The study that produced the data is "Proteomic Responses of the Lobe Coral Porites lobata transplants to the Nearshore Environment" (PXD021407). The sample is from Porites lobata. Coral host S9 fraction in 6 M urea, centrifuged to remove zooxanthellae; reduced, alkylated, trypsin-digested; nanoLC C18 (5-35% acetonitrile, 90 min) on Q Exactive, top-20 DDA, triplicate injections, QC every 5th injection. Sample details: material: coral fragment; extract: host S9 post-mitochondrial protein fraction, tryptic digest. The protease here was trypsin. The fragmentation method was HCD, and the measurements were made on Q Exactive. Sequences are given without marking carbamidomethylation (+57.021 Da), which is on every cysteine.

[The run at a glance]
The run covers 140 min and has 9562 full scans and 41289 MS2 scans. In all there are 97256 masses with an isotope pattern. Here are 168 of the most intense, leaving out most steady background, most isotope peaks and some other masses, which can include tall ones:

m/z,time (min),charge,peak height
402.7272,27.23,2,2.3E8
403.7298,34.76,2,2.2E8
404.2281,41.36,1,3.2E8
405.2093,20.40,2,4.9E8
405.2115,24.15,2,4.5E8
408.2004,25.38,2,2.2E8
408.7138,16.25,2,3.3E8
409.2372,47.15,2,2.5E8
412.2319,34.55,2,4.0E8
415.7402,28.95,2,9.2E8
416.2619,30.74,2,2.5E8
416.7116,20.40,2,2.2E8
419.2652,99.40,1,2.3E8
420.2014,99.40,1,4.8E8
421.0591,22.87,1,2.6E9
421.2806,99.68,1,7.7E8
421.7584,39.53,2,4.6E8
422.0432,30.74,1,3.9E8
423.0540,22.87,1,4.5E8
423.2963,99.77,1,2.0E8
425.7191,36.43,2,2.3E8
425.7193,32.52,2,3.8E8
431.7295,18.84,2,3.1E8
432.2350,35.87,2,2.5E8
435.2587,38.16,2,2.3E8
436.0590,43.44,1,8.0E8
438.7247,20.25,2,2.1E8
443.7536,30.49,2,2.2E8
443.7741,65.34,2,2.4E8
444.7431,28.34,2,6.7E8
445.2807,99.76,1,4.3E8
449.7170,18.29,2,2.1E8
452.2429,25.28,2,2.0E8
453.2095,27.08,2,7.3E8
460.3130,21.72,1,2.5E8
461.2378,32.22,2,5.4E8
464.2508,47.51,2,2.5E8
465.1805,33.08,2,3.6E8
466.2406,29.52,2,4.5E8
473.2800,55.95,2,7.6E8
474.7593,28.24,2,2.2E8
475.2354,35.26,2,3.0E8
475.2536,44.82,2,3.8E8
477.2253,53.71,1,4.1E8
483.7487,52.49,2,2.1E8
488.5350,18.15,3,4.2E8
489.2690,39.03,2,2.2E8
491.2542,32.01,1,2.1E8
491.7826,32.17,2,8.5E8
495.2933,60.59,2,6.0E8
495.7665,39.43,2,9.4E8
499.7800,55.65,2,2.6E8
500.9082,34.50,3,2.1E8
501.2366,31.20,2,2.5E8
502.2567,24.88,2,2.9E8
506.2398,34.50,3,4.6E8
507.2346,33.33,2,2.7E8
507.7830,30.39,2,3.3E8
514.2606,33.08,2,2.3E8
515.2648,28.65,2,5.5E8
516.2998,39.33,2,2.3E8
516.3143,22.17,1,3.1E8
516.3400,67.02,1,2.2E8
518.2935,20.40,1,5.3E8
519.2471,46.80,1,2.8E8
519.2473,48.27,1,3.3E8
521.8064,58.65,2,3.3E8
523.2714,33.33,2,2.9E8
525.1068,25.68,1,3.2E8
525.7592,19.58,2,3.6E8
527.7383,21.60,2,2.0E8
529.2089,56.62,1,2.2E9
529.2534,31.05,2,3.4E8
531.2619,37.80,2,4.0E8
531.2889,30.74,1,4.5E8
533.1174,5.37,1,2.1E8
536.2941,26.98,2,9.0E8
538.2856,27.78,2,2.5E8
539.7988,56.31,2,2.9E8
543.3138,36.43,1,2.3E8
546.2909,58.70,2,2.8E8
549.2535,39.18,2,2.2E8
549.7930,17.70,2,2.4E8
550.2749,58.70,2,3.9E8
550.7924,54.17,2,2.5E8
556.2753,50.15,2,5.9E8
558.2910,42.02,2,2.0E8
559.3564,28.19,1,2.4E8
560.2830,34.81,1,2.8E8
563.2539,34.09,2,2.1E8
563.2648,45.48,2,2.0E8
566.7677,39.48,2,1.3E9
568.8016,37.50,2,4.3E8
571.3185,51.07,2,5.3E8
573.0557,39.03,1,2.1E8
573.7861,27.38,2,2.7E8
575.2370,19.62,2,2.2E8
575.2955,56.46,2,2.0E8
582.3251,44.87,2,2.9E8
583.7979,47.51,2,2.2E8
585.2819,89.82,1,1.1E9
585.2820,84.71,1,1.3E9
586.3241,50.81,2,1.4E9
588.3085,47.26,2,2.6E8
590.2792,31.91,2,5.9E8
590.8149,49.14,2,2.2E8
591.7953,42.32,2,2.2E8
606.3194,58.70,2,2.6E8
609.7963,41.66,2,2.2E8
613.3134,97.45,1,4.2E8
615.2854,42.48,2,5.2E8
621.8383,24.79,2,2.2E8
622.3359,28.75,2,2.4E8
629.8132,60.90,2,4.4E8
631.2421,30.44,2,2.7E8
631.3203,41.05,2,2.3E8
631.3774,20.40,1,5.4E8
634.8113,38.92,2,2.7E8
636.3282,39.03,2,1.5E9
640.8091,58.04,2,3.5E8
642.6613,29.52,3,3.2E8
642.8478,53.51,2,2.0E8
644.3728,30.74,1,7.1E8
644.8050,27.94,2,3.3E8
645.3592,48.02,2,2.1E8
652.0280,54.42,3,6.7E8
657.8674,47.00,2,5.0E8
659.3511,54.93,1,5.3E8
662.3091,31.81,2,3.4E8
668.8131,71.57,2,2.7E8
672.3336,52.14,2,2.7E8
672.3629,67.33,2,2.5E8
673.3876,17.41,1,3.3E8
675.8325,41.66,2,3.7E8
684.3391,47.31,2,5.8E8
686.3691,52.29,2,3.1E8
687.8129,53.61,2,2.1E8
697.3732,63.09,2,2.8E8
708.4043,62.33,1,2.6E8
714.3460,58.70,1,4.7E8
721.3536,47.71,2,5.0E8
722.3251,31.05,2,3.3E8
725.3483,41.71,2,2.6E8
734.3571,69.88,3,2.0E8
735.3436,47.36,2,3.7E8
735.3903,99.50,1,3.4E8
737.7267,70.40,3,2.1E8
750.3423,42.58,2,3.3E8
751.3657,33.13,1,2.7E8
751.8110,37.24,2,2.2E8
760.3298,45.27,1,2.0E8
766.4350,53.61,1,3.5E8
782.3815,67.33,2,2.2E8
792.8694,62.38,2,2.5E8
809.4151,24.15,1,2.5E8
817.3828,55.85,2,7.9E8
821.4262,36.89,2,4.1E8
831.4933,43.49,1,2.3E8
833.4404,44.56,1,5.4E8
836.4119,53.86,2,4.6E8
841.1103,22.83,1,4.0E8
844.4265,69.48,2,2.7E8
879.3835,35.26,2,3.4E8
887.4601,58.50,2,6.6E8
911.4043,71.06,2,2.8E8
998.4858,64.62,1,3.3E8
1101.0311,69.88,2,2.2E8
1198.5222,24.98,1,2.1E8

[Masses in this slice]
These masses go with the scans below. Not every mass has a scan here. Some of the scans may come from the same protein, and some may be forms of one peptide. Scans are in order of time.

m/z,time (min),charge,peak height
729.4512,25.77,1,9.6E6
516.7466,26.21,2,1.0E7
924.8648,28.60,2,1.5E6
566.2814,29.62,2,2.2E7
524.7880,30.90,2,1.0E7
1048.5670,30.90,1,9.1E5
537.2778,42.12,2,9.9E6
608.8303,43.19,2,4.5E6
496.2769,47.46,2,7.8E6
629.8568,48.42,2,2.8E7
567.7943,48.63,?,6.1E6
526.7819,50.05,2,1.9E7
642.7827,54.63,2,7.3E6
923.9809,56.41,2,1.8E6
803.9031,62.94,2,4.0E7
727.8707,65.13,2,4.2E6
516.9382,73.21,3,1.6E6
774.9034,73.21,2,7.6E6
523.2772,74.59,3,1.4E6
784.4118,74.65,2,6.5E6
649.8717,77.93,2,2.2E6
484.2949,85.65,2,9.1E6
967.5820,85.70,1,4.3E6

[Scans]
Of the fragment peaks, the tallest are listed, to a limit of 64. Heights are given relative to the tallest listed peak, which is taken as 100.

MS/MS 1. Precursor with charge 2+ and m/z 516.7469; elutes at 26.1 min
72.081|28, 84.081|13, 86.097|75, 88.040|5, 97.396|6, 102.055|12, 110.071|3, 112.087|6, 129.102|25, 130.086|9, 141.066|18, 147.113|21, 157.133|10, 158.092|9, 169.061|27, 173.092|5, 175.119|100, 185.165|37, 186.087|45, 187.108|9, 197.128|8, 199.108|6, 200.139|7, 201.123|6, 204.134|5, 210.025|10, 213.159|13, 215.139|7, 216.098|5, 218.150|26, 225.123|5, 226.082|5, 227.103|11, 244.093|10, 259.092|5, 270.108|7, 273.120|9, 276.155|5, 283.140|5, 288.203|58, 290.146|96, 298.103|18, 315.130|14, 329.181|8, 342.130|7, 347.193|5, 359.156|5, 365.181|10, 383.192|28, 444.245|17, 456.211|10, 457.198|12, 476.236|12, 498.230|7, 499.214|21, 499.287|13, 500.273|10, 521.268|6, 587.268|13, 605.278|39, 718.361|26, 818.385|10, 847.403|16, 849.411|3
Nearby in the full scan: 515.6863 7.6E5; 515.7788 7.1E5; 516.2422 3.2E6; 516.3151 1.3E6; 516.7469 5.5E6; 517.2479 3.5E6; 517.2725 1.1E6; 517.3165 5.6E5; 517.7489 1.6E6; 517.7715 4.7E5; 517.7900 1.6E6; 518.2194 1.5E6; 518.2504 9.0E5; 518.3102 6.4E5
Proposed peptide: ANELEEEAK
Chance of being right: 0.99
Other possibilities: none found
Source protein: Tropomyosin (PLOB_00009752, A0ABN8QWQ1)
Peak assignments: K-NH3 immonium (84.081), L/I immonium (86.097), E immonium (102.055), y1-H2O (129.102), y1-NH3 (130.086), y1 (147.113), a2 (158.092), b2-NH3 (169.061), b2 (186.087), y2-H2O (200.139), y2-NH3 (201.123), y2 (218.150), b3-NH3 (298.103), b3 (315.130), y3-H2O (329.181), y3 (347.193), y4 (476.236), y5-H2O (587.268), y5 (605.278), y6 (718.361), y7 (847.403)

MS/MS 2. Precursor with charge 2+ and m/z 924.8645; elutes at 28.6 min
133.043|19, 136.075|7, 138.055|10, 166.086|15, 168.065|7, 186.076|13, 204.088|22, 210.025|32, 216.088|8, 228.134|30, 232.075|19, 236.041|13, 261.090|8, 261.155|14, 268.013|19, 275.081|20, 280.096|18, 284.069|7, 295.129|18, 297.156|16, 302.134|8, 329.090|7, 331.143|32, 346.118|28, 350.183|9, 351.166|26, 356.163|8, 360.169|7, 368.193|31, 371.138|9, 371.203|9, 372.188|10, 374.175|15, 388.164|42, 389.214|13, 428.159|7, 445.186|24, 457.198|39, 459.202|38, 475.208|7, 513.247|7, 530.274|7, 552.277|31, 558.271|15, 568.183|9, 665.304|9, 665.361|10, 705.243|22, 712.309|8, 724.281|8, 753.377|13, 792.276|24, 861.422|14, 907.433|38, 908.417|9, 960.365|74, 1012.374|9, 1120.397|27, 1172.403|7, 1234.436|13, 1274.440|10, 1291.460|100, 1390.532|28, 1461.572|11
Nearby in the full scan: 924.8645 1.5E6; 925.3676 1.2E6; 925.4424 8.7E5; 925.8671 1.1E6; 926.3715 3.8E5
Proposed peptide: LNCAVGNCPASHCQCT
Chance of being right: 0.99
Other possibilities: none found
Source protein: a variant or close relative of GH18 domain-containing protein (PLOB_00044395, A0ABN8PJ52)
Peak assignments: C(cam) immonium (133.043), b2 (228.134), internal-CA (232.075), internal-NC (275.081), y2 (280.096), internal-CAV (331.143), internal-NCA (346.118), a3 (360.169), b3-NH3 (371.138), b3 (388.164), internal-NCAV (445.186), b4 (459.202), a5 (530.274), b5 (558.271), y4 (568.183), y5 (705.243), b7-NH3 (712.309), y6 (792.276), y8 (960.365), y9 (1120.397), y10 (1234.436), y11-NH3 (1274.440), y11 (1291.460), y12 (1390.532), y13 (1461.572)

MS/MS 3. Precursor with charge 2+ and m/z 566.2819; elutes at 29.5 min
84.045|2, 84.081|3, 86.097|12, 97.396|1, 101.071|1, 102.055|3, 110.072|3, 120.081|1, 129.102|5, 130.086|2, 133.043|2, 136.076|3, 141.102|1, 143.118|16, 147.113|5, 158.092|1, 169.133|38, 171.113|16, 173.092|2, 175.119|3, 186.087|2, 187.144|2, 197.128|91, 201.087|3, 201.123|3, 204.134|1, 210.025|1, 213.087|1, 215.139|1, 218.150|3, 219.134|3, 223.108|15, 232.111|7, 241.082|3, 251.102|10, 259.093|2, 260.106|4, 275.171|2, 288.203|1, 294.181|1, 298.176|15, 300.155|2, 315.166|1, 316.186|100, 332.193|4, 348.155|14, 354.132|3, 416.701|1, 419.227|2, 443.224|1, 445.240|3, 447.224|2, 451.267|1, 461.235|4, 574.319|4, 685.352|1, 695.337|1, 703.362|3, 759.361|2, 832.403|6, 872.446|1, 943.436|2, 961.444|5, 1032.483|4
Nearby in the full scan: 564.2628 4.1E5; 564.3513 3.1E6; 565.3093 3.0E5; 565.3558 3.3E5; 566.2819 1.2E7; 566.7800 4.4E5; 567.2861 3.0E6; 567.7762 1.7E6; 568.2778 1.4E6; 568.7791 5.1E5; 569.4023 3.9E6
Proposed peptide: VAEEELENAK
Chance of being right: 0.99
Other possibilities: none found
Source protein: Tropomyosin (PLOB_00009752, A0ABN8QWQ1)
Peak assignments: E-H2O immonium (84.045), K-NH3 immonium (84.081), L/I immonium (86.097), E immonium (102.055), y1-H2O (129.102), y1-NH3 (130.086), a2 (143.118), y1 (147.113), b2 (171.113), y2-NH3 (201.123), y2 (218.150), b3 (300.155), y3-NH3 (315.166), y3 (332.193), y7(2+) (416.701), y4-H2O (443.224), y4 (461.235), y5 (574.319), y6-H2O (685.352), y6 (703.362), y7 (832.403), y8-H2O (943.436), y8 (961.444), y9 (1032.483)

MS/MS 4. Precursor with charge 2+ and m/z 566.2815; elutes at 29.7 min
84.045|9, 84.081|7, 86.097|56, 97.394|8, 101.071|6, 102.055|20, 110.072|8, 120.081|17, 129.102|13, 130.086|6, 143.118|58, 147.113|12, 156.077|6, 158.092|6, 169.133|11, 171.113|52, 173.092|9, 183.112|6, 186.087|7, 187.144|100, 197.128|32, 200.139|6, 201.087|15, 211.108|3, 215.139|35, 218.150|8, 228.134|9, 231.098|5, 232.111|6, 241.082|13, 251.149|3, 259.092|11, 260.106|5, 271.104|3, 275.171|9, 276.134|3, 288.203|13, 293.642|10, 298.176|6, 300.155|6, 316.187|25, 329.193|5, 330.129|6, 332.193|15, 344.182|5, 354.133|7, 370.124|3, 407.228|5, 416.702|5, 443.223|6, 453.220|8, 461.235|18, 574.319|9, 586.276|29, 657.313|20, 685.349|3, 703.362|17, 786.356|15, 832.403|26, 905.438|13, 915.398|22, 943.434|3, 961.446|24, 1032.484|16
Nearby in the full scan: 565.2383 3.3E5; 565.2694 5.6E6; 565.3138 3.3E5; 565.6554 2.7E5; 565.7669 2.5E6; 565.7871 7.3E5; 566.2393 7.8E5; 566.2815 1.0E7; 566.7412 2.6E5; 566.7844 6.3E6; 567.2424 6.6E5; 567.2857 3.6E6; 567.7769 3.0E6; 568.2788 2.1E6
The same precursor as scan 3 and at about the same time. Shared peaks include scan 3's y3, y4, y5, y6, y7, y7(2+), y8 and y9.
Proposed peptide: VAEEELENAK
Chance of being right: 0.99
Other possibilities: none found
Source protein: Tropomyosin (PLOB_00009752, A0ABN8QWQ1)
Peak assignments: E-H2O immonium (84.045), K-NH3 immonium (84.081), L/I immonium (86.097), E immonium (102.055), y1-H2O (129.102), y1-NH3 (130.086), a2 (143.118), y1 (147.113), b2 (171.113), y2-H2O (200.139), y2 (218.150), b3 (300.155), internal-AEE (330.129), y3 (332.193), y7(2+) (416.702), y4-H2O (443.223), y4 (461.235), y5 (574.319), y6-H2O (685.349), y6 (703.362), y7 (832.403), y8-H2O (943.434), y8 (961.446), y9 (1032.484)

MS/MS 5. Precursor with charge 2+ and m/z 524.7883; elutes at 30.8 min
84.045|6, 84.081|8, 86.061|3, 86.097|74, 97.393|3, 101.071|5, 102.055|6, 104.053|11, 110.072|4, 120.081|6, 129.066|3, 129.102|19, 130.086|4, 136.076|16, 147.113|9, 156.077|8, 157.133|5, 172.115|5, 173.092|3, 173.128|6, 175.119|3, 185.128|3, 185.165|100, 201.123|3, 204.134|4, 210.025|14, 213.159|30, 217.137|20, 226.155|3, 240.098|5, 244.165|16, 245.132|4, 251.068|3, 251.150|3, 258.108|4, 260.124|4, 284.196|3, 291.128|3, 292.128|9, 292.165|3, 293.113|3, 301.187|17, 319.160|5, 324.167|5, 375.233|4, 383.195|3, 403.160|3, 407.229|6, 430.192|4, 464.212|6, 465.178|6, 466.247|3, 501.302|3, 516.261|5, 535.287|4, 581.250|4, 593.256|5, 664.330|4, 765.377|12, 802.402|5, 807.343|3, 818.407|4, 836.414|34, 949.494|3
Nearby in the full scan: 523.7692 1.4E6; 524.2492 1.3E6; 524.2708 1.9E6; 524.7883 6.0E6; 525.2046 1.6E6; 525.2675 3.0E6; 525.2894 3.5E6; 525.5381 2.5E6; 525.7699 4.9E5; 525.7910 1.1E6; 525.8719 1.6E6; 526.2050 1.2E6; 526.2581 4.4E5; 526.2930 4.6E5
Proposed peptide: VIATEQYPK
Chance of being right: 0.99
Other possibilities: none found
Source protein: Isochorismatase-like domain-containing protein (PLOB_00017310, A0ABN8R8Y0)
Peak assignments: E-H2O immonium (84.045), K-NH3 immonium (84.081), L/I immonium (86.097), Q immonium (101.071), E immonium (102.055), y1-H2O (129.102), y1-NH3 (130.086), Y immonium (136.076), y1 (147.113), internal-IA-CO (157.133), internal-AT (173.092), internal-IA (185.128), a2 (185.165), b2 (213.159), y2-H2O (226.155), internal-EQ-H2O (240.098), y2 (244.165), internal-EQ (258.108), b3 (284.196), internal-QY (292.128), y6(2+) (383.195), y3 (407.229), internal-ATEQ (430.192), y8-H2O(2+) (466.247), y4 (535.287), y5 (664.330), y6 (765.377), y7-H2O (818.407), y7 (836.414), y8 (949.494)

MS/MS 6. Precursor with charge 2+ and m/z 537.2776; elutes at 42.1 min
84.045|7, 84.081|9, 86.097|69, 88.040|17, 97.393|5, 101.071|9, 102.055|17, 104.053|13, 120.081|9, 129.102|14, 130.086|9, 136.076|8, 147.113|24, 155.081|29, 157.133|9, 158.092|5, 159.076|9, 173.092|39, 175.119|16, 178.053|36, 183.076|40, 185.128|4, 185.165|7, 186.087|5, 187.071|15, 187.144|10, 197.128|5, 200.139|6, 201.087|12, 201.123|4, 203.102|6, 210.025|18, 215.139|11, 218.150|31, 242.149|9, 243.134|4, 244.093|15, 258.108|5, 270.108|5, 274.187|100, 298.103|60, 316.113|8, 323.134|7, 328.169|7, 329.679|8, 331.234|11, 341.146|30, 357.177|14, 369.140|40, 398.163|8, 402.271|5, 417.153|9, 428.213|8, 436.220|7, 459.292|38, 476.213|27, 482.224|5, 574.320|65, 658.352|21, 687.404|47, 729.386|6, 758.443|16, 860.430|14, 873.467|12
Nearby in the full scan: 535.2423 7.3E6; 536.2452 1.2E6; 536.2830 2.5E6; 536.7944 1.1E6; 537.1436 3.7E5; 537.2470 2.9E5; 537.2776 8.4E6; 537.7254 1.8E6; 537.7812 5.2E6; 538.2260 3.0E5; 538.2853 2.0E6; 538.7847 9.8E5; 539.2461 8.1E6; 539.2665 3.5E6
Proposed peptide: EADALDGALAK
Chance of being right: 0.99
Other possibilities: none found
Source protein: Tropomyosin (PLOB_00009752, A0ABN8QWQ1)
Peak assignments: E-H2O immonium (84.045), K-NH3 immonium (84.081), L/I immonium (86.097), D immonium (88.040), a1 (102.055), y1-H2O (129.102), y1-NH3 (130.086), y1 (147.113), internal-AL-CO (157.133), internal-AD-CO (159.076), a2 (173.092), b2-H2O (183.076), internal-AL (185.128), internal-AD (187.071), y2-H2O (200.139), b2 (201.087), y2-NH3 (201.123), y2 (218.150), internal-GAL (242.149), internal-DGA (244.093), internal-ADA (258.108), b3-H2O (298.103), b3 (316.113), y3 (331.234), internal-ALDG (357.177), b4-H2O (369.140), y4 (402.271), y5 (459.292), b5-H2O (482.224), y6 (574.320), y7 (687.404), y8 (758.443), y9 (873.467)

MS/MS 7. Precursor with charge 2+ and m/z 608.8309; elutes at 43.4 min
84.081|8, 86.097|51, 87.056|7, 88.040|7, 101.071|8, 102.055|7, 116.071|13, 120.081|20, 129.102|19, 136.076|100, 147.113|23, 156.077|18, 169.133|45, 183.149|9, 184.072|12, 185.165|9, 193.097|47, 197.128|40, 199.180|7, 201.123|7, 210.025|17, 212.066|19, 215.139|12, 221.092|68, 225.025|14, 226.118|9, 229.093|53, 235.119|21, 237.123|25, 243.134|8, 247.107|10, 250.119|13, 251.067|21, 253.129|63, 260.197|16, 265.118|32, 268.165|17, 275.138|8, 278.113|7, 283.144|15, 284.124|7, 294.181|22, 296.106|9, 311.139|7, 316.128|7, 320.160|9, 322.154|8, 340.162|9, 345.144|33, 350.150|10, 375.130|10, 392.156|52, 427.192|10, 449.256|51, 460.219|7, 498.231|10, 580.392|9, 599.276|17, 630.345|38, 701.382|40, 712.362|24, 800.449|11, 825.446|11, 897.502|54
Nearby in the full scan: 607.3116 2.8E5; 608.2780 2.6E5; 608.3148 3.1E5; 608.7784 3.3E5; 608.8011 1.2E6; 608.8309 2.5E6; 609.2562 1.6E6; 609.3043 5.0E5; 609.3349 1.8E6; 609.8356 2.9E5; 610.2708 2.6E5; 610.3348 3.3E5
Proposed peptide: GYVPVAPVGTEK
Chance of being right: 0.85
Other possibilities: none found
Source protein: Uncharacterized protein (PLOB_00010255, A0ABN8QS66)
Peak assignments: K-NH3 immonium (84.081), E immonium (102.055), y1-H2O (129.102), Y immonium (136.076), y1 (147.113), a2 (193.097), b2 (221.092), internal-PVA (268.165), b3 (320.160), y9(2+) (449.256), y6 (630.345), y7 (701.382), y8 (800.449), y9 (897.502)

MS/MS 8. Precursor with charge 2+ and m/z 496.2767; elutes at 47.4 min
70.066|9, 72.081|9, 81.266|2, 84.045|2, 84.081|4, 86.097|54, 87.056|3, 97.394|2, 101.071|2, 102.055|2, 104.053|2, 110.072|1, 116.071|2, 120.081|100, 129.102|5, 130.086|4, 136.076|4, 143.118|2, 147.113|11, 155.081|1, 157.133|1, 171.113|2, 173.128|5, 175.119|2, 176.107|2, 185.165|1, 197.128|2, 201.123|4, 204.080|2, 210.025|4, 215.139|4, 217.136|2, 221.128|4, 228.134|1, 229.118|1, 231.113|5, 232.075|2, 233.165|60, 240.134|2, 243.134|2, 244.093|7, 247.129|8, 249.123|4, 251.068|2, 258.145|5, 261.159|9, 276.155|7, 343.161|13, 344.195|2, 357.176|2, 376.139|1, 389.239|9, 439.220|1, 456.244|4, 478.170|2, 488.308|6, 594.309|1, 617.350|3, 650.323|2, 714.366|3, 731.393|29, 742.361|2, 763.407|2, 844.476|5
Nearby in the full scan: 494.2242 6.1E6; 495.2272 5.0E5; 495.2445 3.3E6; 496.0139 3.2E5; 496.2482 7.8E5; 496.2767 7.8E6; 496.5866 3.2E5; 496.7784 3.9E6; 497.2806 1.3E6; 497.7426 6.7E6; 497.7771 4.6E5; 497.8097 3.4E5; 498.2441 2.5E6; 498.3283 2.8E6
Proposed peptide: FLNEVIEK
Chance of being right: 0.99
Other possibilities: none found
Source protein: Uncharacterized protein (PLOB_00010255, A0ABN8QS66)
Peak assignments: V immonium (72.081), E-H2O immonium (84.045), K-NH3 immonium (84.081), L/I immonium (86.097), N immonium (87.056), E immonium (102.055), F immonium (120.081), y1-H2O (129.102), y1-NH3 (130.086), y1 (147.113), internal-EV-CO (201.123), internal-IE-CO (215.139), internal-LN (228.134), internal-EV (229.118), a2 (233.165), internal-IE (243.134), internal-NE (244.093), y2-H2O (258.145), b2 (261.159), y2 (276.155), internal-NEV (343.161), internal-LNE (357.176), y3 (389.239), internal-LNEV (456.244), y4 (488.308), y5 (617.350), y6-NH3 (714.366), y6 (731.393), y7 (844.476)

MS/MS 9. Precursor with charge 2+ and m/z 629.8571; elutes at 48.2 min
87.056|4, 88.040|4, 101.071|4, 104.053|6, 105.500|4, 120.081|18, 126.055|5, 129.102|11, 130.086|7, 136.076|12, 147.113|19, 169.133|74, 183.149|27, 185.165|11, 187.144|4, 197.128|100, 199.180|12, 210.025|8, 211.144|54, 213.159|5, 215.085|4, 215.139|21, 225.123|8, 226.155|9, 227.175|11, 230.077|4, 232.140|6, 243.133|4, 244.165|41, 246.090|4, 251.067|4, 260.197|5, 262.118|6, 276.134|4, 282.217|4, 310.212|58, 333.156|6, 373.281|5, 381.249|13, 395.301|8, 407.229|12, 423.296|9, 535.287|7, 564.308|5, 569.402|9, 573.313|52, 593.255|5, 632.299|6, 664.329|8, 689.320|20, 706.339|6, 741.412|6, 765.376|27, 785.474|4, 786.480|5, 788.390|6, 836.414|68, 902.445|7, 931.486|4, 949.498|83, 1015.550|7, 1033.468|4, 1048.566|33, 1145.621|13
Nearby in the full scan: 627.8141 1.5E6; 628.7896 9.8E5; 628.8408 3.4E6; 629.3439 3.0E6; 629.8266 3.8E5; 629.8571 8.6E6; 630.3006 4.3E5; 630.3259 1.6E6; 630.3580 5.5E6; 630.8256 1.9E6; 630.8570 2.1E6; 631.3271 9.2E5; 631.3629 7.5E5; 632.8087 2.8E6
Relative to scan 5, the neutral mass is about 210.14 Da heavier. The peaks in common include scan 5's y1, y2, y3, y4, y5, y6, y7 and y8. Shifted by that mass: that scan's b2 to 423.296 (b4 here).
Proposed peptide: IPVIATEQYPK
Chance of being right: 0.99
Other possibilities: none found
Source protein: Isochorismatase-like domain-containing protein (PLOB_00017310, A0ABN8R8Y0)
Peak assignments: Q immonium (101.071), y1-H2O (129.102), y1-NH3 (130.086), Y immonium (136.076), y1 (147.113), internal-PV-CO (169.133), a2 (183.149), internal-VI-CO (185.165), internal-PV (197.128), b2 (211.144), internal-VI (213.159), y2-H2O (226.155), y2 (244.165), a3 (282.217), b3 (310.212), internal-PVIA (381.249), a4 (395.301), y3 (407.229), b4 (423.296), y4 (535.287), y10-H2O(2+) (564.308), y10(2+) (573.313), y5 (664.329), y6 (765.376), y7 (836.414), y8-H2O (931.486), y8 (949.498), b9 (1015.550), y9 (1048.566), y10 (1145.621)

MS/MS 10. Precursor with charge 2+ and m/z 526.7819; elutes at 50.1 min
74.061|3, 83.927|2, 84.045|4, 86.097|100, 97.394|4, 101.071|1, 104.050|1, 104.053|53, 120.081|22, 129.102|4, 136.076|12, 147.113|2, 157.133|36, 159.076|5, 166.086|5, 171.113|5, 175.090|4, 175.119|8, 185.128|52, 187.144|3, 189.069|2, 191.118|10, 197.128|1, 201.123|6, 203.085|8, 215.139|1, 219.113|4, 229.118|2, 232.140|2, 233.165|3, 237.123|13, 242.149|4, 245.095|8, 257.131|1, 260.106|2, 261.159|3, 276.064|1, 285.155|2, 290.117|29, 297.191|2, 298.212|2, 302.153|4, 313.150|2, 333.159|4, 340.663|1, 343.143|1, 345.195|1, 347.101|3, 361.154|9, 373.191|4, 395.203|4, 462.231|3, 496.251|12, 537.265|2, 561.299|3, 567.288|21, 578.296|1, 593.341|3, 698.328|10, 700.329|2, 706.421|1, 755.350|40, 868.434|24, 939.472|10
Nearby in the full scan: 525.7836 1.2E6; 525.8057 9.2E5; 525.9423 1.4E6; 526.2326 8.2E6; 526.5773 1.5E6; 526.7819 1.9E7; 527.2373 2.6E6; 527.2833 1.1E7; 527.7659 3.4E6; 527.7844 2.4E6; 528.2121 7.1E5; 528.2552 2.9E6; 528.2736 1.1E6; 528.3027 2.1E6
Proposed peptide: IALGMATYGR
Chance of being right: 0.99
Other possibilities: none found
Source protein: GH18 domain-containing protein (PLOB_00044395, A0ABN8PJ52)
Peak assignments: T immonium (74.061), L/I immonium (86.097), M immonium (104.053), Y immonium (136.076), a2 (157.133), internal-LG (171.113), internal-MA-CO (175.090), y1 (175.119), b2 (185.128), internal-GM (189.069), internal-MA (203.085), y2 (232.140), internal-ALG (242.149), internal-GMA (260.106), b3 (298.212), internal-LGM (302.153), y6-H2O(2+) (340.663), internal-GMAT (361.154), internal-ALGM (373.191), y3 (395.203), y4 (496.251), y5 (567.288), y6 (698.328), y7 (755.350), y8 (868.434), y9 (939.472)

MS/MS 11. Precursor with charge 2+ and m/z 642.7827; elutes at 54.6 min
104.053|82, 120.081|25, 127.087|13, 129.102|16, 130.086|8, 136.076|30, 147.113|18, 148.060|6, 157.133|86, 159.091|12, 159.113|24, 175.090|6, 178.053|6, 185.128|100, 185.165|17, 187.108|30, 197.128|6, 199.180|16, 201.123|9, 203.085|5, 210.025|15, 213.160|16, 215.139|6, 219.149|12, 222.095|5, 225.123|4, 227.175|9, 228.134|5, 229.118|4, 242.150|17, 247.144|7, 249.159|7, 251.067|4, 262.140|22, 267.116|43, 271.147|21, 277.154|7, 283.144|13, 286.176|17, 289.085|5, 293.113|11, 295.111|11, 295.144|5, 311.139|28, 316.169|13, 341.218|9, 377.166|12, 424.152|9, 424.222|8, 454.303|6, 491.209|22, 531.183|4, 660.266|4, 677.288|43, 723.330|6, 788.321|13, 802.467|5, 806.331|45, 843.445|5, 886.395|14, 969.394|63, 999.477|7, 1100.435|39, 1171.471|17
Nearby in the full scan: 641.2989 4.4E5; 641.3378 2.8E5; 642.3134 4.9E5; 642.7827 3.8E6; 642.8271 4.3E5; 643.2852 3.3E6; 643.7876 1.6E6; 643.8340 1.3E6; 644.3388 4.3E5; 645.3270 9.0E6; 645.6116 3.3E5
Proposed peptide: LAMYEWNDDK
Chance of being right: 0.99
Other possibilities: none found
Source protein: GH18 domain-containing protein (PLOB_00044395, A0ABN8PJ52)
Peak assignments: M immonium (104.053), y1-H2O (129.102), y1-NH3 (130.086), Y immonium (136.076), y1 (147.113), a2 (157.133), W immonium (159.091), internal-AM-CO (175.090), b2 (185.128), internal-AM (203.085), y2 (262.140), internal-MY-CO (267.116), internal-YE (293.113), internal-MY (295.111), b3 (316.169), y3 (377.166), internal-MYE (424.152), y4 (491.209), internal-WNDD (531.183), y5-NH3 (660.266), y5 (677.288), y6-H2O (788.321), y6 (806.331), y7 (969.394), y8 (1100.435), y9 (1171.471)

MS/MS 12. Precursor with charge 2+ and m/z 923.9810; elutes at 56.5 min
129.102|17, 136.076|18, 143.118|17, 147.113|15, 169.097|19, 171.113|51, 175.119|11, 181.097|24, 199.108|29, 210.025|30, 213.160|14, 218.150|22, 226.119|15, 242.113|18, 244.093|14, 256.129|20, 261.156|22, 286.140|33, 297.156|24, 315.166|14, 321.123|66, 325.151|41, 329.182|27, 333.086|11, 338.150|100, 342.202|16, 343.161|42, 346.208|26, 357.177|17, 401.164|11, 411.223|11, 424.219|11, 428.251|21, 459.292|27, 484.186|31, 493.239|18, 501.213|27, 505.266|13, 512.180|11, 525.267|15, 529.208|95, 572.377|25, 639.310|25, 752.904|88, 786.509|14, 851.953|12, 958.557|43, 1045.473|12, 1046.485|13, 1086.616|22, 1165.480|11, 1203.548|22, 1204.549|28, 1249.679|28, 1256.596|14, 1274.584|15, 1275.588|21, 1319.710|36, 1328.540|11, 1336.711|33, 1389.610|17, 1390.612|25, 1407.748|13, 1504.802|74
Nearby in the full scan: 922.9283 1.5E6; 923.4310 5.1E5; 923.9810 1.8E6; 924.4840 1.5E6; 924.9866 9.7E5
Proposed peptide: SGPTPASYQGDTILLQAK
Chance of being right: 0.99
Other possibilities: none found
Source protein: Uncharacterized protein (PLOB_00006023, A0ABN8QKT9)
Peak assignments: y1-H2O (129.102), Y immonium (136.076), y1 (147.113), y2 (218.150), b3 (242.113), internal-GPT (256.129), a4 (315.166), b4-H2O (325.151), y3-NH3 (329.182), b4 (343.161), y3 (346.208), internal-TPAS (357.177), y4 (459.292), b6-H2O (493.239), y5 (572.377), y14(2+) (752.904), y7 (786.509), y16(2+) (851.953), y9 (958.557), y10 (1086.616), y11 (1249.679), b13 (1275.588), y12 (1336.711), y13 (1407.748), y14 (1504.802)

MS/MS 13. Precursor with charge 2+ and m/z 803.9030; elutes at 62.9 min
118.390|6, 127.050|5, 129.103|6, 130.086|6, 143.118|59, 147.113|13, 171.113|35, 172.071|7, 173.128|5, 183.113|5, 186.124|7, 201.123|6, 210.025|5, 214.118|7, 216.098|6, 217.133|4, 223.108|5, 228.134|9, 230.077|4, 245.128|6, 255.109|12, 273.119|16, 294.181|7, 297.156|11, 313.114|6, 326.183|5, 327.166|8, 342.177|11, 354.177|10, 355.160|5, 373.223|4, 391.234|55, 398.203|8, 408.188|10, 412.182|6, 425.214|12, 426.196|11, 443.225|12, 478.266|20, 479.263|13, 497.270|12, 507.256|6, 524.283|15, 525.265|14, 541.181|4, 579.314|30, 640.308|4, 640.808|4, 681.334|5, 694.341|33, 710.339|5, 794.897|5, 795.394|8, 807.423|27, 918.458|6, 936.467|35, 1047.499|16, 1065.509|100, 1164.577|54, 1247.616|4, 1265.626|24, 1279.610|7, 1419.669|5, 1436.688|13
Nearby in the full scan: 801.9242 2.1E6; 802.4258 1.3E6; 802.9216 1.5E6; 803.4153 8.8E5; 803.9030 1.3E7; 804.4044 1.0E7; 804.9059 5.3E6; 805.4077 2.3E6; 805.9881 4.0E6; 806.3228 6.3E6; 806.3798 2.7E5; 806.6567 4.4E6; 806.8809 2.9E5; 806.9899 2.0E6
Proposed peptide: GLGNTVEEIDTSPFK
Chance of being right: 0.99
Other possibilities: none found
Source protein: Isochorismatase-like domain-containing protein (PLOB_00017310, A0ABN8R8Y0)
Peak assignments: y1-H2O (129.103), y1-NH3 (130.086), a2 (143.118), y1 (147.113), b2 (171.113), internal-GN (172.071), internal-TV-CO (173.128), internal-TV-H2O (183.113), internal-TV (201.123), internal-NT (216.098), internal-PF-CO (217.133), b3 (228.134), internal-PF (245.128), internal-GNT-H2O (255.109), internal-GNT (273.119), y2 (294.181), b4 (342.177), y3-H2O (373.223), y3 (391.234), b5-H2O (425.214), b5-NH3 (426.196), b5 (443.225), y4 (478.266), b6-H2O (524.283), b6-NH3 (525.265), y5 (579.314), y12-H2O(2+) (681.334), y6 (694.341), y13-NH3(2+) (710.339), precursor-H2O(2+) (794.897), precursor-NH3(2+) (795.394), y7 (807.423), y8-H2O (918.458), y8 (936.467), y9-H2O (1047.499), y9 (1065.509), y10 (1164.577), y11-H2O (1247.616), y11 (1265.626), y13-NH3 (1419.669), y13 (1436.688)

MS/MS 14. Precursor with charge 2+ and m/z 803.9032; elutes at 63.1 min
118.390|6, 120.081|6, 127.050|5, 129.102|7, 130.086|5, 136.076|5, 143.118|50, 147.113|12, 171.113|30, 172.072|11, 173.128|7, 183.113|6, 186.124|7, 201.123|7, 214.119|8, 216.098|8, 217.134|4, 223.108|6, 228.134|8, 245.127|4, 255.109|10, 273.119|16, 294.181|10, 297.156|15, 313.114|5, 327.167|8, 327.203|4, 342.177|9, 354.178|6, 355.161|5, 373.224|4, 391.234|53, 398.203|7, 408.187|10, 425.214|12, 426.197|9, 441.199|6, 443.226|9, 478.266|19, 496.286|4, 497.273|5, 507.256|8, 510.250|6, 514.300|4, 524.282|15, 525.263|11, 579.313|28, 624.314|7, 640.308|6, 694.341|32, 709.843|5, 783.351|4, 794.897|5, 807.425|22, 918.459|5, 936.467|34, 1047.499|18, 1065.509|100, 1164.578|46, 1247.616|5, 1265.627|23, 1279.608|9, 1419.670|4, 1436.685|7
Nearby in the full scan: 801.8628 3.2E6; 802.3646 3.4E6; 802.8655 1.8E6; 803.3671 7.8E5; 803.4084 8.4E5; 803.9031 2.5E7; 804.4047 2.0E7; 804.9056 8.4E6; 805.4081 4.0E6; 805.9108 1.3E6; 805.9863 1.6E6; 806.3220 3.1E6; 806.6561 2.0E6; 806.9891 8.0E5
The same precursor as scan 13 and at about the same time. The peaks in common include that scan's y5, y6, y7, y8, y9, y10, y11 and y13.
Proposed peptide: GLGNTVEEIDTSPFK
Chance of being right: 0.99
Other possibilities: none found
Source protein: Isochorismatase-like domain-containing protein (PLOB_00017310, A0ABN8R8Y0)
Peak assignments: F immonium (120.081), y1-H2O (129.102), y1-NH3 (130.086), a2 (143.118), y1 (147.113), b2 (171.113), internal-GN (172.072), internal-TV-CO (173.128), internal-TV-H2O (183.113), internal-TV (201.123), internal-NT (216.098), internal-PF-CO (217.134), b3 (228.134), internal-PF (245.127), internal-GNT-H2O (255.109), internal-GNT (273.119), y2 (294.181), b4 (342.177), y3-H2O (373.224), y3 (391.234), b5-H2O (425.214), b5-NH3 (426.197), b5 (443.226), y4 (478.266), b6-H2O (524.282), b6-NH3 (525.263), y5 (579.313), y11-H2O(2+) (624.314), y6 (694.341), y13-H2O(2+) (709.843), b8-NH3 (783.351), precursor-H2O(2+) (794.897), y7 (807.425), y8-H2O (918.459), y8 (936.467), y9-H2O (1047.499), y9 (1065.509), y10 (1164.578), y11-H2O (1247.616), y11 (1265.627), y13-NH3 (1419.670), y13 (1436.685)

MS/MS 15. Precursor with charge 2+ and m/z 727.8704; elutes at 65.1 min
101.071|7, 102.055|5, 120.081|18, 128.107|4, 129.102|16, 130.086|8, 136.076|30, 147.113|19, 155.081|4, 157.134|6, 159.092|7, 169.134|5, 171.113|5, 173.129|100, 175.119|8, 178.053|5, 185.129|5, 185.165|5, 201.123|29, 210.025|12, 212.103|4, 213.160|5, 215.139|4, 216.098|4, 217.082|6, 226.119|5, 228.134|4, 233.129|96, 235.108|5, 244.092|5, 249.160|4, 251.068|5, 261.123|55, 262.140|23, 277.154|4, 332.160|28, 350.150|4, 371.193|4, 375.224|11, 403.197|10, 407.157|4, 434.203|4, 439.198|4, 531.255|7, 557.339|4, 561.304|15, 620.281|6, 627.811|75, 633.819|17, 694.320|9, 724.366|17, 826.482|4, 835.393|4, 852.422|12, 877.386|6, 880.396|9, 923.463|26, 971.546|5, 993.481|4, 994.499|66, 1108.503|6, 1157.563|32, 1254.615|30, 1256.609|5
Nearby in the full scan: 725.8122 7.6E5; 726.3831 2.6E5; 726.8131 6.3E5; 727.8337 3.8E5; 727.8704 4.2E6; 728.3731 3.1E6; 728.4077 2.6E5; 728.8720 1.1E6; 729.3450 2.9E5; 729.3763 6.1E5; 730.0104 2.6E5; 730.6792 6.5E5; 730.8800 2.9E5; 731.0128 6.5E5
Proposed peptide: TVPYAAQYWIDK
Chance of being right: 0.99
Other possibilities: none found
Source protein: GH18 domain-containing protein (PLOB_00044395, A0ABN8PJ52)
Peak assignments: Q immonium (101.071), y1-H2O (129.102), y1-NH3 (130.086), Y immonium (136.076), y1 (147.113), W immonium (159.092), a2 (173.129), b2 (201.123), internal-PY-CO (233.129), internal-YA (235.108), internal-PY (261.123), y2 (262.140), internal-PYA (332.160), internal-YW (350.150), y3 (375.224), internal-PYAA (403.197), internal-YAAQ (434.203), internal-PYAAQ (531.255), y4 (561.304), y10(2+) (627.811), internal-PYAAQY (694.320), y5 (724.366), y6-NH3 (835.393), y6 (852.422), y7 (923.463), y8 (994.499), y9 (1157.563), y10 (1254.615)

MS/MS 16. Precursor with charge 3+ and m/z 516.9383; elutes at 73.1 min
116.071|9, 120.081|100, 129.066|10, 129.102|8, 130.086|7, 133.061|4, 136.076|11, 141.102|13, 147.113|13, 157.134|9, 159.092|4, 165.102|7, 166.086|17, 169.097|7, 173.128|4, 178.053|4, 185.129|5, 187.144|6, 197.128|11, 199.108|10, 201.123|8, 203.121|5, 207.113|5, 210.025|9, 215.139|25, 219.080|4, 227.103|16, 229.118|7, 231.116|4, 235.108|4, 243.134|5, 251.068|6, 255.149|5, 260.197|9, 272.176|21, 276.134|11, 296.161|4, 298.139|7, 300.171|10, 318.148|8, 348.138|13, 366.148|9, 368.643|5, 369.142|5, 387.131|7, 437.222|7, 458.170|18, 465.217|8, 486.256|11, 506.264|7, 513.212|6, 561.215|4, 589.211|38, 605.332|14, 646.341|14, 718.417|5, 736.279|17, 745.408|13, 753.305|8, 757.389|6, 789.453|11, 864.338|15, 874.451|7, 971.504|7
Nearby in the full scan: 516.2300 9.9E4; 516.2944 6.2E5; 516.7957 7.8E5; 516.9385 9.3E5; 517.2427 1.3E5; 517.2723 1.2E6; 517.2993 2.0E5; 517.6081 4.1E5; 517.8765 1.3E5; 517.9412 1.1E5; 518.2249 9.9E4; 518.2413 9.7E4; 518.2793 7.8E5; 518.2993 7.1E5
Proposed peptide: FSMVIPEVEEQLK
Chance of being right: 0.99
Other possibilities: none found
Source protein: Isochorismatase-like domain-containing protein (PLOB_00017310, A0ABN8R8Y0)
Peak assignments: F immonium (120.081), y1-H2O (129.102), y1-NH3 (130.086), y1 (147.113), a2 (207.113), b2 (235.108), y2 (260.197), internal-SMV (318.148), b3-H2O (348.138), b3 (366.148), a4 (437.222), b4 (465.217), y8(2+) (486.256), y5 (646.341), y6 (745.408), y7 (874.451), y8 (971.504)
Probably mixed in: EIALVDMLK (2+, m/z 516.29): b2 (243.134), y4 (506.264), y5 (605.332), y6 (718.417), y7 (789.453)

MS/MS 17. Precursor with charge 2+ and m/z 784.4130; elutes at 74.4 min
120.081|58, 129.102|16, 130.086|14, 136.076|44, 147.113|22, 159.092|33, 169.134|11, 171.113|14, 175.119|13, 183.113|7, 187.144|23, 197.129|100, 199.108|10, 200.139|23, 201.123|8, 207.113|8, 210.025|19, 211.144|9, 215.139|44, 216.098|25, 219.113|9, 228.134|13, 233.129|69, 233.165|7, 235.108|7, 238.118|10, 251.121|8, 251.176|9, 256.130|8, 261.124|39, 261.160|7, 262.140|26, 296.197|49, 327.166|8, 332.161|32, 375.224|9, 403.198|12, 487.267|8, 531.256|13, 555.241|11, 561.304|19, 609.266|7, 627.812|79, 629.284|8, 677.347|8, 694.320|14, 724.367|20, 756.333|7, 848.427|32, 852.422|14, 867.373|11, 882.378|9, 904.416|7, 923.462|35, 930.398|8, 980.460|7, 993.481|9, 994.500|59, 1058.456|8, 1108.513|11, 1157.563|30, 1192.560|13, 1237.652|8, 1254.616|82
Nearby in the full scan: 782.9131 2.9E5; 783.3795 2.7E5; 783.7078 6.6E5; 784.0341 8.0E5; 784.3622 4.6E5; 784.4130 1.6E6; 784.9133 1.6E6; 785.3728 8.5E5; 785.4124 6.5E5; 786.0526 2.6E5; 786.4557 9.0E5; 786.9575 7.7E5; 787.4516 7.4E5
Relative to scan 15, this peptide measures about 113.09 Da heavier. Shared peaks include scan 15's y4, y5, y6, y7, y8, y9, y10 and y10(2+).
Proposed peptide: LTVPYAAQYWIDK
Chance of being right: 0.99
Other possibilities: none found
Source protein: GH18 domain-containing protein (PLOB_00044395, A0ABN8PJ52)
Peak assignments: y1-H2O (129.102), y1-NH3 (130.086), Y immonium (136.076), y1 (147.113), W immonium (159.092), internal-TV-H2O (183.113), a2 (187.144), b2-H2O (197.129), internal-TV (201.123), internal-YA-CO (207.113), b2 (215.139), internal-PY-CO (233.129), internal-YA (235.108), internal-PY (261.124), y2 (262.140), b3-H2O (296.197), internal-PYA (332.161), y3 (375.224), internal-PYAA (403.198), internal-PYAAQ (531.256), y4 (561.304), y10(2+) (627.812), y11(2+) (677.347), internal-PYAAQY (694.320), y5 (724.367), y6 (852.422), y7 (923.462), y8 (994.500), y9 (1157.563), y10 (1254.616)

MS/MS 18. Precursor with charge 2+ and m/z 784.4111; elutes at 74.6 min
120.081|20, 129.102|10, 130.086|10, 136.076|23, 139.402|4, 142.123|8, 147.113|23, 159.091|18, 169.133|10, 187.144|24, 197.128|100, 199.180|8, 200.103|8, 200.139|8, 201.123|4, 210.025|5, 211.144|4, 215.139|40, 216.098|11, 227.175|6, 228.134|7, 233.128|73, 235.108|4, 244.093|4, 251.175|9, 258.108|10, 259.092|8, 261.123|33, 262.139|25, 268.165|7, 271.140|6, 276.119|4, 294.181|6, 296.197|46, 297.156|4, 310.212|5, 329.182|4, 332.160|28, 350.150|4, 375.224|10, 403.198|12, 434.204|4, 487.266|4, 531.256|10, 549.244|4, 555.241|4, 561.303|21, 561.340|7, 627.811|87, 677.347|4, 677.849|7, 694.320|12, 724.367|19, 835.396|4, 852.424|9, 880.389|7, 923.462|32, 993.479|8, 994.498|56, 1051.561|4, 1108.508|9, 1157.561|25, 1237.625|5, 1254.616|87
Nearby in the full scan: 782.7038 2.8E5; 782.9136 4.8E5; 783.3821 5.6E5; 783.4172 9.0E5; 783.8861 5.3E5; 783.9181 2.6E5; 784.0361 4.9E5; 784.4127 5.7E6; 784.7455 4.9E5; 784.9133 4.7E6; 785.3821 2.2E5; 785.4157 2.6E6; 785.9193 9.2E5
The same precursor as scan 17 and at about the same time. Recurring here: that scan's y5, y6, y7, y8, y9, y10, y10(2+) and y11(2+).
Proposed peptide: LTVPYAAQYWIDK
Chance of being right: 0.99
Other possibilities: none found
Source protein: GH18 domain-containing protein (PLOB_00044395, A0ABN8PJ52)
Peak assignments: y1-H2O (129.102), y1-NH3 (130.086), Y immonium (136.076), y1 (147.113), W immonium (159.091), a2 (187.144), b2-H2O (197.128), internal-AQ (200.103), internal-TV (201.123), b2 (215.139), internal-PY-CO (233.128), internal-YA (235.108), internal-PY (261.123), y2 (262.139), internal-AAQ (271.140), b3-H2O (296.197), internal-PYA (332.160), internal-YW (350.150), y3 (375.224), internal-PYAA (403.198), internal-YAAQ (434.204), internal-PYAAQ (531.256), internal-AQYW (549.244), y4 (561.303), y10(2+) (627.811), y11(2+) (677.347), internal-PYAAQY (694.320), y5 (724.367), y6-NH3 (835.396), y6 (852.424), y7 (923.462), y8 (994.498), y9 (1157.561), y10 (1254.616)

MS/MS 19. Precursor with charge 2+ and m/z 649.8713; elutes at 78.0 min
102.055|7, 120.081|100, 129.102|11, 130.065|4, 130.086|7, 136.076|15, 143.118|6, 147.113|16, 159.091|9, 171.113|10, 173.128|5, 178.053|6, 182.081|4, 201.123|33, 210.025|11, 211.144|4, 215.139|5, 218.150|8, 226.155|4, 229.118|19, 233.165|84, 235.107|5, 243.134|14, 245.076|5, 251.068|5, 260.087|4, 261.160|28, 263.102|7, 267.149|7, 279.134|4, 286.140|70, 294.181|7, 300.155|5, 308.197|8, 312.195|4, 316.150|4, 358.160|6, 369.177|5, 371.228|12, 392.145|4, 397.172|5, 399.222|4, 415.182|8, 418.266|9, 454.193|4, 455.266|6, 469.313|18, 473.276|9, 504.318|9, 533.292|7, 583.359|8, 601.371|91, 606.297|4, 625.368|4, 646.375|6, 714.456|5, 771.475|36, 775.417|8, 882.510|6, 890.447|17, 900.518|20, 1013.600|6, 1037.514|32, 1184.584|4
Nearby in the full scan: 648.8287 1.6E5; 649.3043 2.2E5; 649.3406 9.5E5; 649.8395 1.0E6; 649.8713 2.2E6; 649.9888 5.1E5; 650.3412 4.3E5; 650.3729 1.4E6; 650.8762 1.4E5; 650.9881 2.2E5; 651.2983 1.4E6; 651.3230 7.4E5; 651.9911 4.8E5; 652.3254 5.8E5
Proposed peptide: LGDLEGLPPLFK
Chance of being right: 0.99
Other possibilities: none found
Source protein: Double-stranded RNA-specific editase 1 (PLOB_00041168, A0ABN8PBK4)
Peak assignments: E immonium (102.055), F immonium (120.081), y1-H2O (129.102), y1-NH3 (130.086), a2 (143.118), y1 (147.113), b2 (171.113), internal-DL-CO (201.123), internal-LP (211.144), internal-LE-CO (215.139), internal-DL (229.118), internal-LF-CO (233.165), internal-LE (243.134), internal-LF (261.160), b3 (286.140), y2 (294.181), internal-LEG (300.155), internal-LPP (308.197), internal-DLE (358.160), a4 (371.228), b4 (399.222), internal-GDLE (415.182), internal-PPLF (455.266), y4 (504.318), y5 (601.371), y6 (714.456), y7 (771.475), y8-H2O (882.510), y8 (900.518), y9 (1013.600)

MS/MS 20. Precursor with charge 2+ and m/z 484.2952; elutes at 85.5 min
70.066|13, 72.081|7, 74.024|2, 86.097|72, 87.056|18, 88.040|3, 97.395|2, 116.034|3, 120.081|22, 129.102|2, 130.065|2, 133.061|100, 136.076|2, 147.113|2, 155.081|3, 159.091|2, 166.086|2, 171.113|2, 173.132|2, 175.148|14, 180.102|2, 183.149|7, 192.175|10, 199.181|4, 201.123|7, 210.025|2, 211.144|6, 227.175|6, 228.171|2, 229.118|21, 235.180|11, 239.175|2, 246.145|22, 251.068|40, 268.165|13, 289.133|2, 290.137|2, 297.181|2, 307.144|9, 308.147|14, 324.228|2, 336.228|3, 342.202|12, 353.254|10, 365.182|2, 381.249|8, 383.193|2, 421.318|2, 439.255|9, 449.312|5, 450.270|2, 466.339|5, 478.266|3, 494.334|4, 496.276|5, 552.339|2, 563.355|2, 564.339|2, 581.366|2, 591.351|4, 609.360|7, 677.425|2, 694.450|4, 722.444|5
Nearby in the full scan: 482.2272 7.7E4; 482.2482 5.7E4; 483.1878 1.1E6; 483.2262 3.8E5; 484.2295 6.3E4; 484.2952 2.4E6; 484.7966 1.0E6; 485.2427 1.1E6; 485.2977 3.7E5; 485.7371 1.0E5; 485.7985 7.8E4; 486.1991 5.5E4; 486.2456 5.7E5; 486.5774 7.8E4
Proposed peptide: LGPLLDILN
Chance of being right: 0.99
Other possibilities: none found
Source protein: GH18 domain-containing protein (PLOB_00044395, A0ABN8PJ52)
Peak assignments: P immonium (70.066), L/I immonium (86.097), N immonium (87.056), D immonium (88.040), y1-NH3 (116.034), y1 (133.061), internal-GP (155.081), b2 (171.113), internal-PL-CO (183.149), internal-LL-CO (199.181), internal-PL (211.144), internal-LL (227.175), y2-NH3 (229.118), y2 (246.145), b3 (268.165), internal-PLL (324.228), y3-NH3 (342.202), a4 (353.254), b4 (381.249), internal-PLLD (439.255), a5 (466.339), b5 (494.334), internal-PLLDI (552.339), a6 (581.366), b6-H2O (591.351), b6 (609.360), a7 (694.450), b7 (722.444)

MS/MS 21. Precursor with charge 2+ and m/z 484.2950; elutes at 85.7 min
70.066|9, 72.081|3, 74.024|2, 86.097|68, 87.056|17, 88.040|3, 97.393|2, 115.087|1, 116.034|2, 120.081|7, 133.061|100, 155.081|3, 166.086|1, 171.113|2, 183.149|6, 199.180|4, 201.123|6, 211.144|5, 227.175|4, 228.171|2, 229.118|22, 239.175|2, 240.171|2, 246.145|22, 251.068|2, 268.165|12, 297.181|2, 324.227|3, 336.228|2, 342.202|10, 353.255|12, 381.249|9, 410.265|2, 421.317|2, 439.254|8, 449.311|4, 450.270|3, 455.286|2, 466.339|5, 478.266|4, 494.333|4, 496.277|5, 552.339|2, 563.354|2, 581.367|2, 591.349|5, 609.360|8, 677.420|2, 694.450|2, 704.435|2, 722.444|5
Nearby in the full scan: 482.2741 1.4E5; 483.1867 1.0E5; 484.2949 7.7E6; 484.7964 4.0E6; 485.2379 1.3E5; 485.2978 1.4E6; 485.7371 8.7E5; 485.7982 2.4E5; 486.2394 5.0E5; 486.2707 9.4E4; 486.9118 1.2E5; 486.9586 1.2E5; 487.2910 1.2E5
Same precursor as scan 20 and at about the same time. Recurring here: scan 20's b2, b3, b4, b5, b6, b7, y1 and y2.
Proposed peptide: LGPLLDILN
Chance of being right: 0.99
Other possibilities: none found
Source protein: GH18 domain-containing protein (PLOB_00044395, A0ABN8PJ52)
Peak assignments: P immonium (70.066), L/I immonium (86.097), N immonium (87.056), D immonium (88.040), y1-NH3 (116.034), y1 (133.061), internal-GP (155.081), b2 (171.113), internal-PL-CO (183.149), internal-LL-CO (199.180), internal-PL (211.144), internal-LL (227.175), y2-NH3 (229.118), a3 (240.171), y2 (246.145), b3 (268.165), internal-PLL (324.227), y3-NH3 (342.202), a4 (353.255), b4 (381.249), internal-PLLD (439.254), internal-LLDI (455.286), a5 (466.339), b5 (494.333), internal-PLLDI (552.339), a6 (581.367), b6-H2O (591.349), b6 (609.360), a7 (694.450), b7-H2O (704.435), b7 (722.444)

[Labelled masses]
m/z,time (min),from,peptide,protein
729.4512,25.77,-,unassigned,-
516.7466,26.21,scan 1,ANELEEEAK,Tropomyosin (A0ABN8QWQ1)
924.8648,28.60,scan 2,LNCAVGNCPASHCQCT,a variant or close relative of GH18 domain-containing protein (A0ABN8PJ52)
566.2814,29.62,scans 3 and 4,VAEEELENAK,Tropomyosin (A0ABN8QWQ1)
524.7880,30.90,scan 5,VIATEQYPK,Isochorismatase-like domain-containing protein (A0ABN8R8Y0)
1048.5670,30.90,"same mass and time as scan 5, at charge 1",VIATEQYPK,Isochorismatase-like domain-containing protein (A0ABN8R8Y0)
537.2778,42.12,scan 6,EADALDGALAK,Tropomyosin (A0ABN8QWQ1)
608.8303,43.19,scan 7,GYVPVAPVGTEK,Uncharacterized protein (A0ABN8QS66)
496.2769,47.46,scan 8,FLNEVIEK,Uncharacterized protein (A0ABN8QS66)
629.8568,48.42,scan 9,IPVIATEQYPK,Isochorismatase-like domain-containing protein (A0ABN8R8Y0)
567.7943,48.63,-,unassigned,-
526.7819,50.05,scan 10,IALGMATYGR,GH18 domain-containing protein (A0ABN8PJ52)
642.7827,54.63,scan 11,LAMYEWNDDK,GH18 domain-containing protein (A0ABN8PJ52)
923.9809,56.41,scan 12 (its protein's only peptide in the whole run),SGPTPASYQGDTILLQAK,Uncharacterized protein (A0ABN8QKT9) (rests on one peptide)
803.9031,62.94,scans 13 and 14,GLGNTVEEIDTSPFK,Isochorismatase-like domain-containing protein (A0ABN8R8Y0)
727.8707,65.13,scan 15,TVPYAAQYWIDK,GH18 domain-containing protein (A0ABN8PJ52)
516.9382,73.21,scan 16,FSMVIPEVEEQLK,Isochorismatase-like domain-containing protein (A0ABN8R8Y0)
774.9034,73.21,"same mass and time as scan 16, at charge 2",FSMVIPEVEEQLK,Isochorismatase-like domain-containing protein (A0ABN8R8Y0)
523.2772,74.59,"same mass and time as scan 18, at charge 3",LTVPYAAQYWIDK,GH18 domain-containing protein (A0ABN8PJ52)
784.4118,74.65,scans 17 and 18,LTVPYAAQYWIDK,GH18 domain-containing protein (A0ABN8PJ52)
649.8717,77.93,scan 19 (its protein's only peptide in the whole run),LGDLEGLPPLFK,Double-stranded RNA-specific editase 1 (A0ABN8PBK4) (rests on one peptide)
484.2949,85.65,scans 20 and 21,LGPLLDILN,GH18 domain-containing protein (A0ABN8PJ52)
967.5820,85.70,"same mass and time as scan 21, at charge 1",LGPLLDILN,GH18 domain-containing protein (A0ABN8PJ52)

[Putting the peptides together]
- Scans 1, 3, 4 and 6: 3 peptides of Tropomyosin (PLOB_00009752, A0ABN8QWQ1). These scans cover residues 24-33, 148-156 and 210-220 of its 242 residues.
- Scans 2, 10, 11, 15, 17, 18, 20 and 21: 6 peptides of GH18 domain-containing protein (PLOB_00044395, A0ABN8PJ52) or of its close relatives.
- Scans 5, 9, 13, 14 and 16: 4 peptides of Isochorismatase-like domain-containing protein (PLOB_00017310, A0ABN8R8Y0). These scans cover residues 51-76 and 85-97 of its 197 residues.
- Scans 7 and 8: 2 peptides of Uncharacterized protein (PLOB_00010255, A0ABN8QS66). These scans cover residues 143-150 and 183-194 of its 264 residues.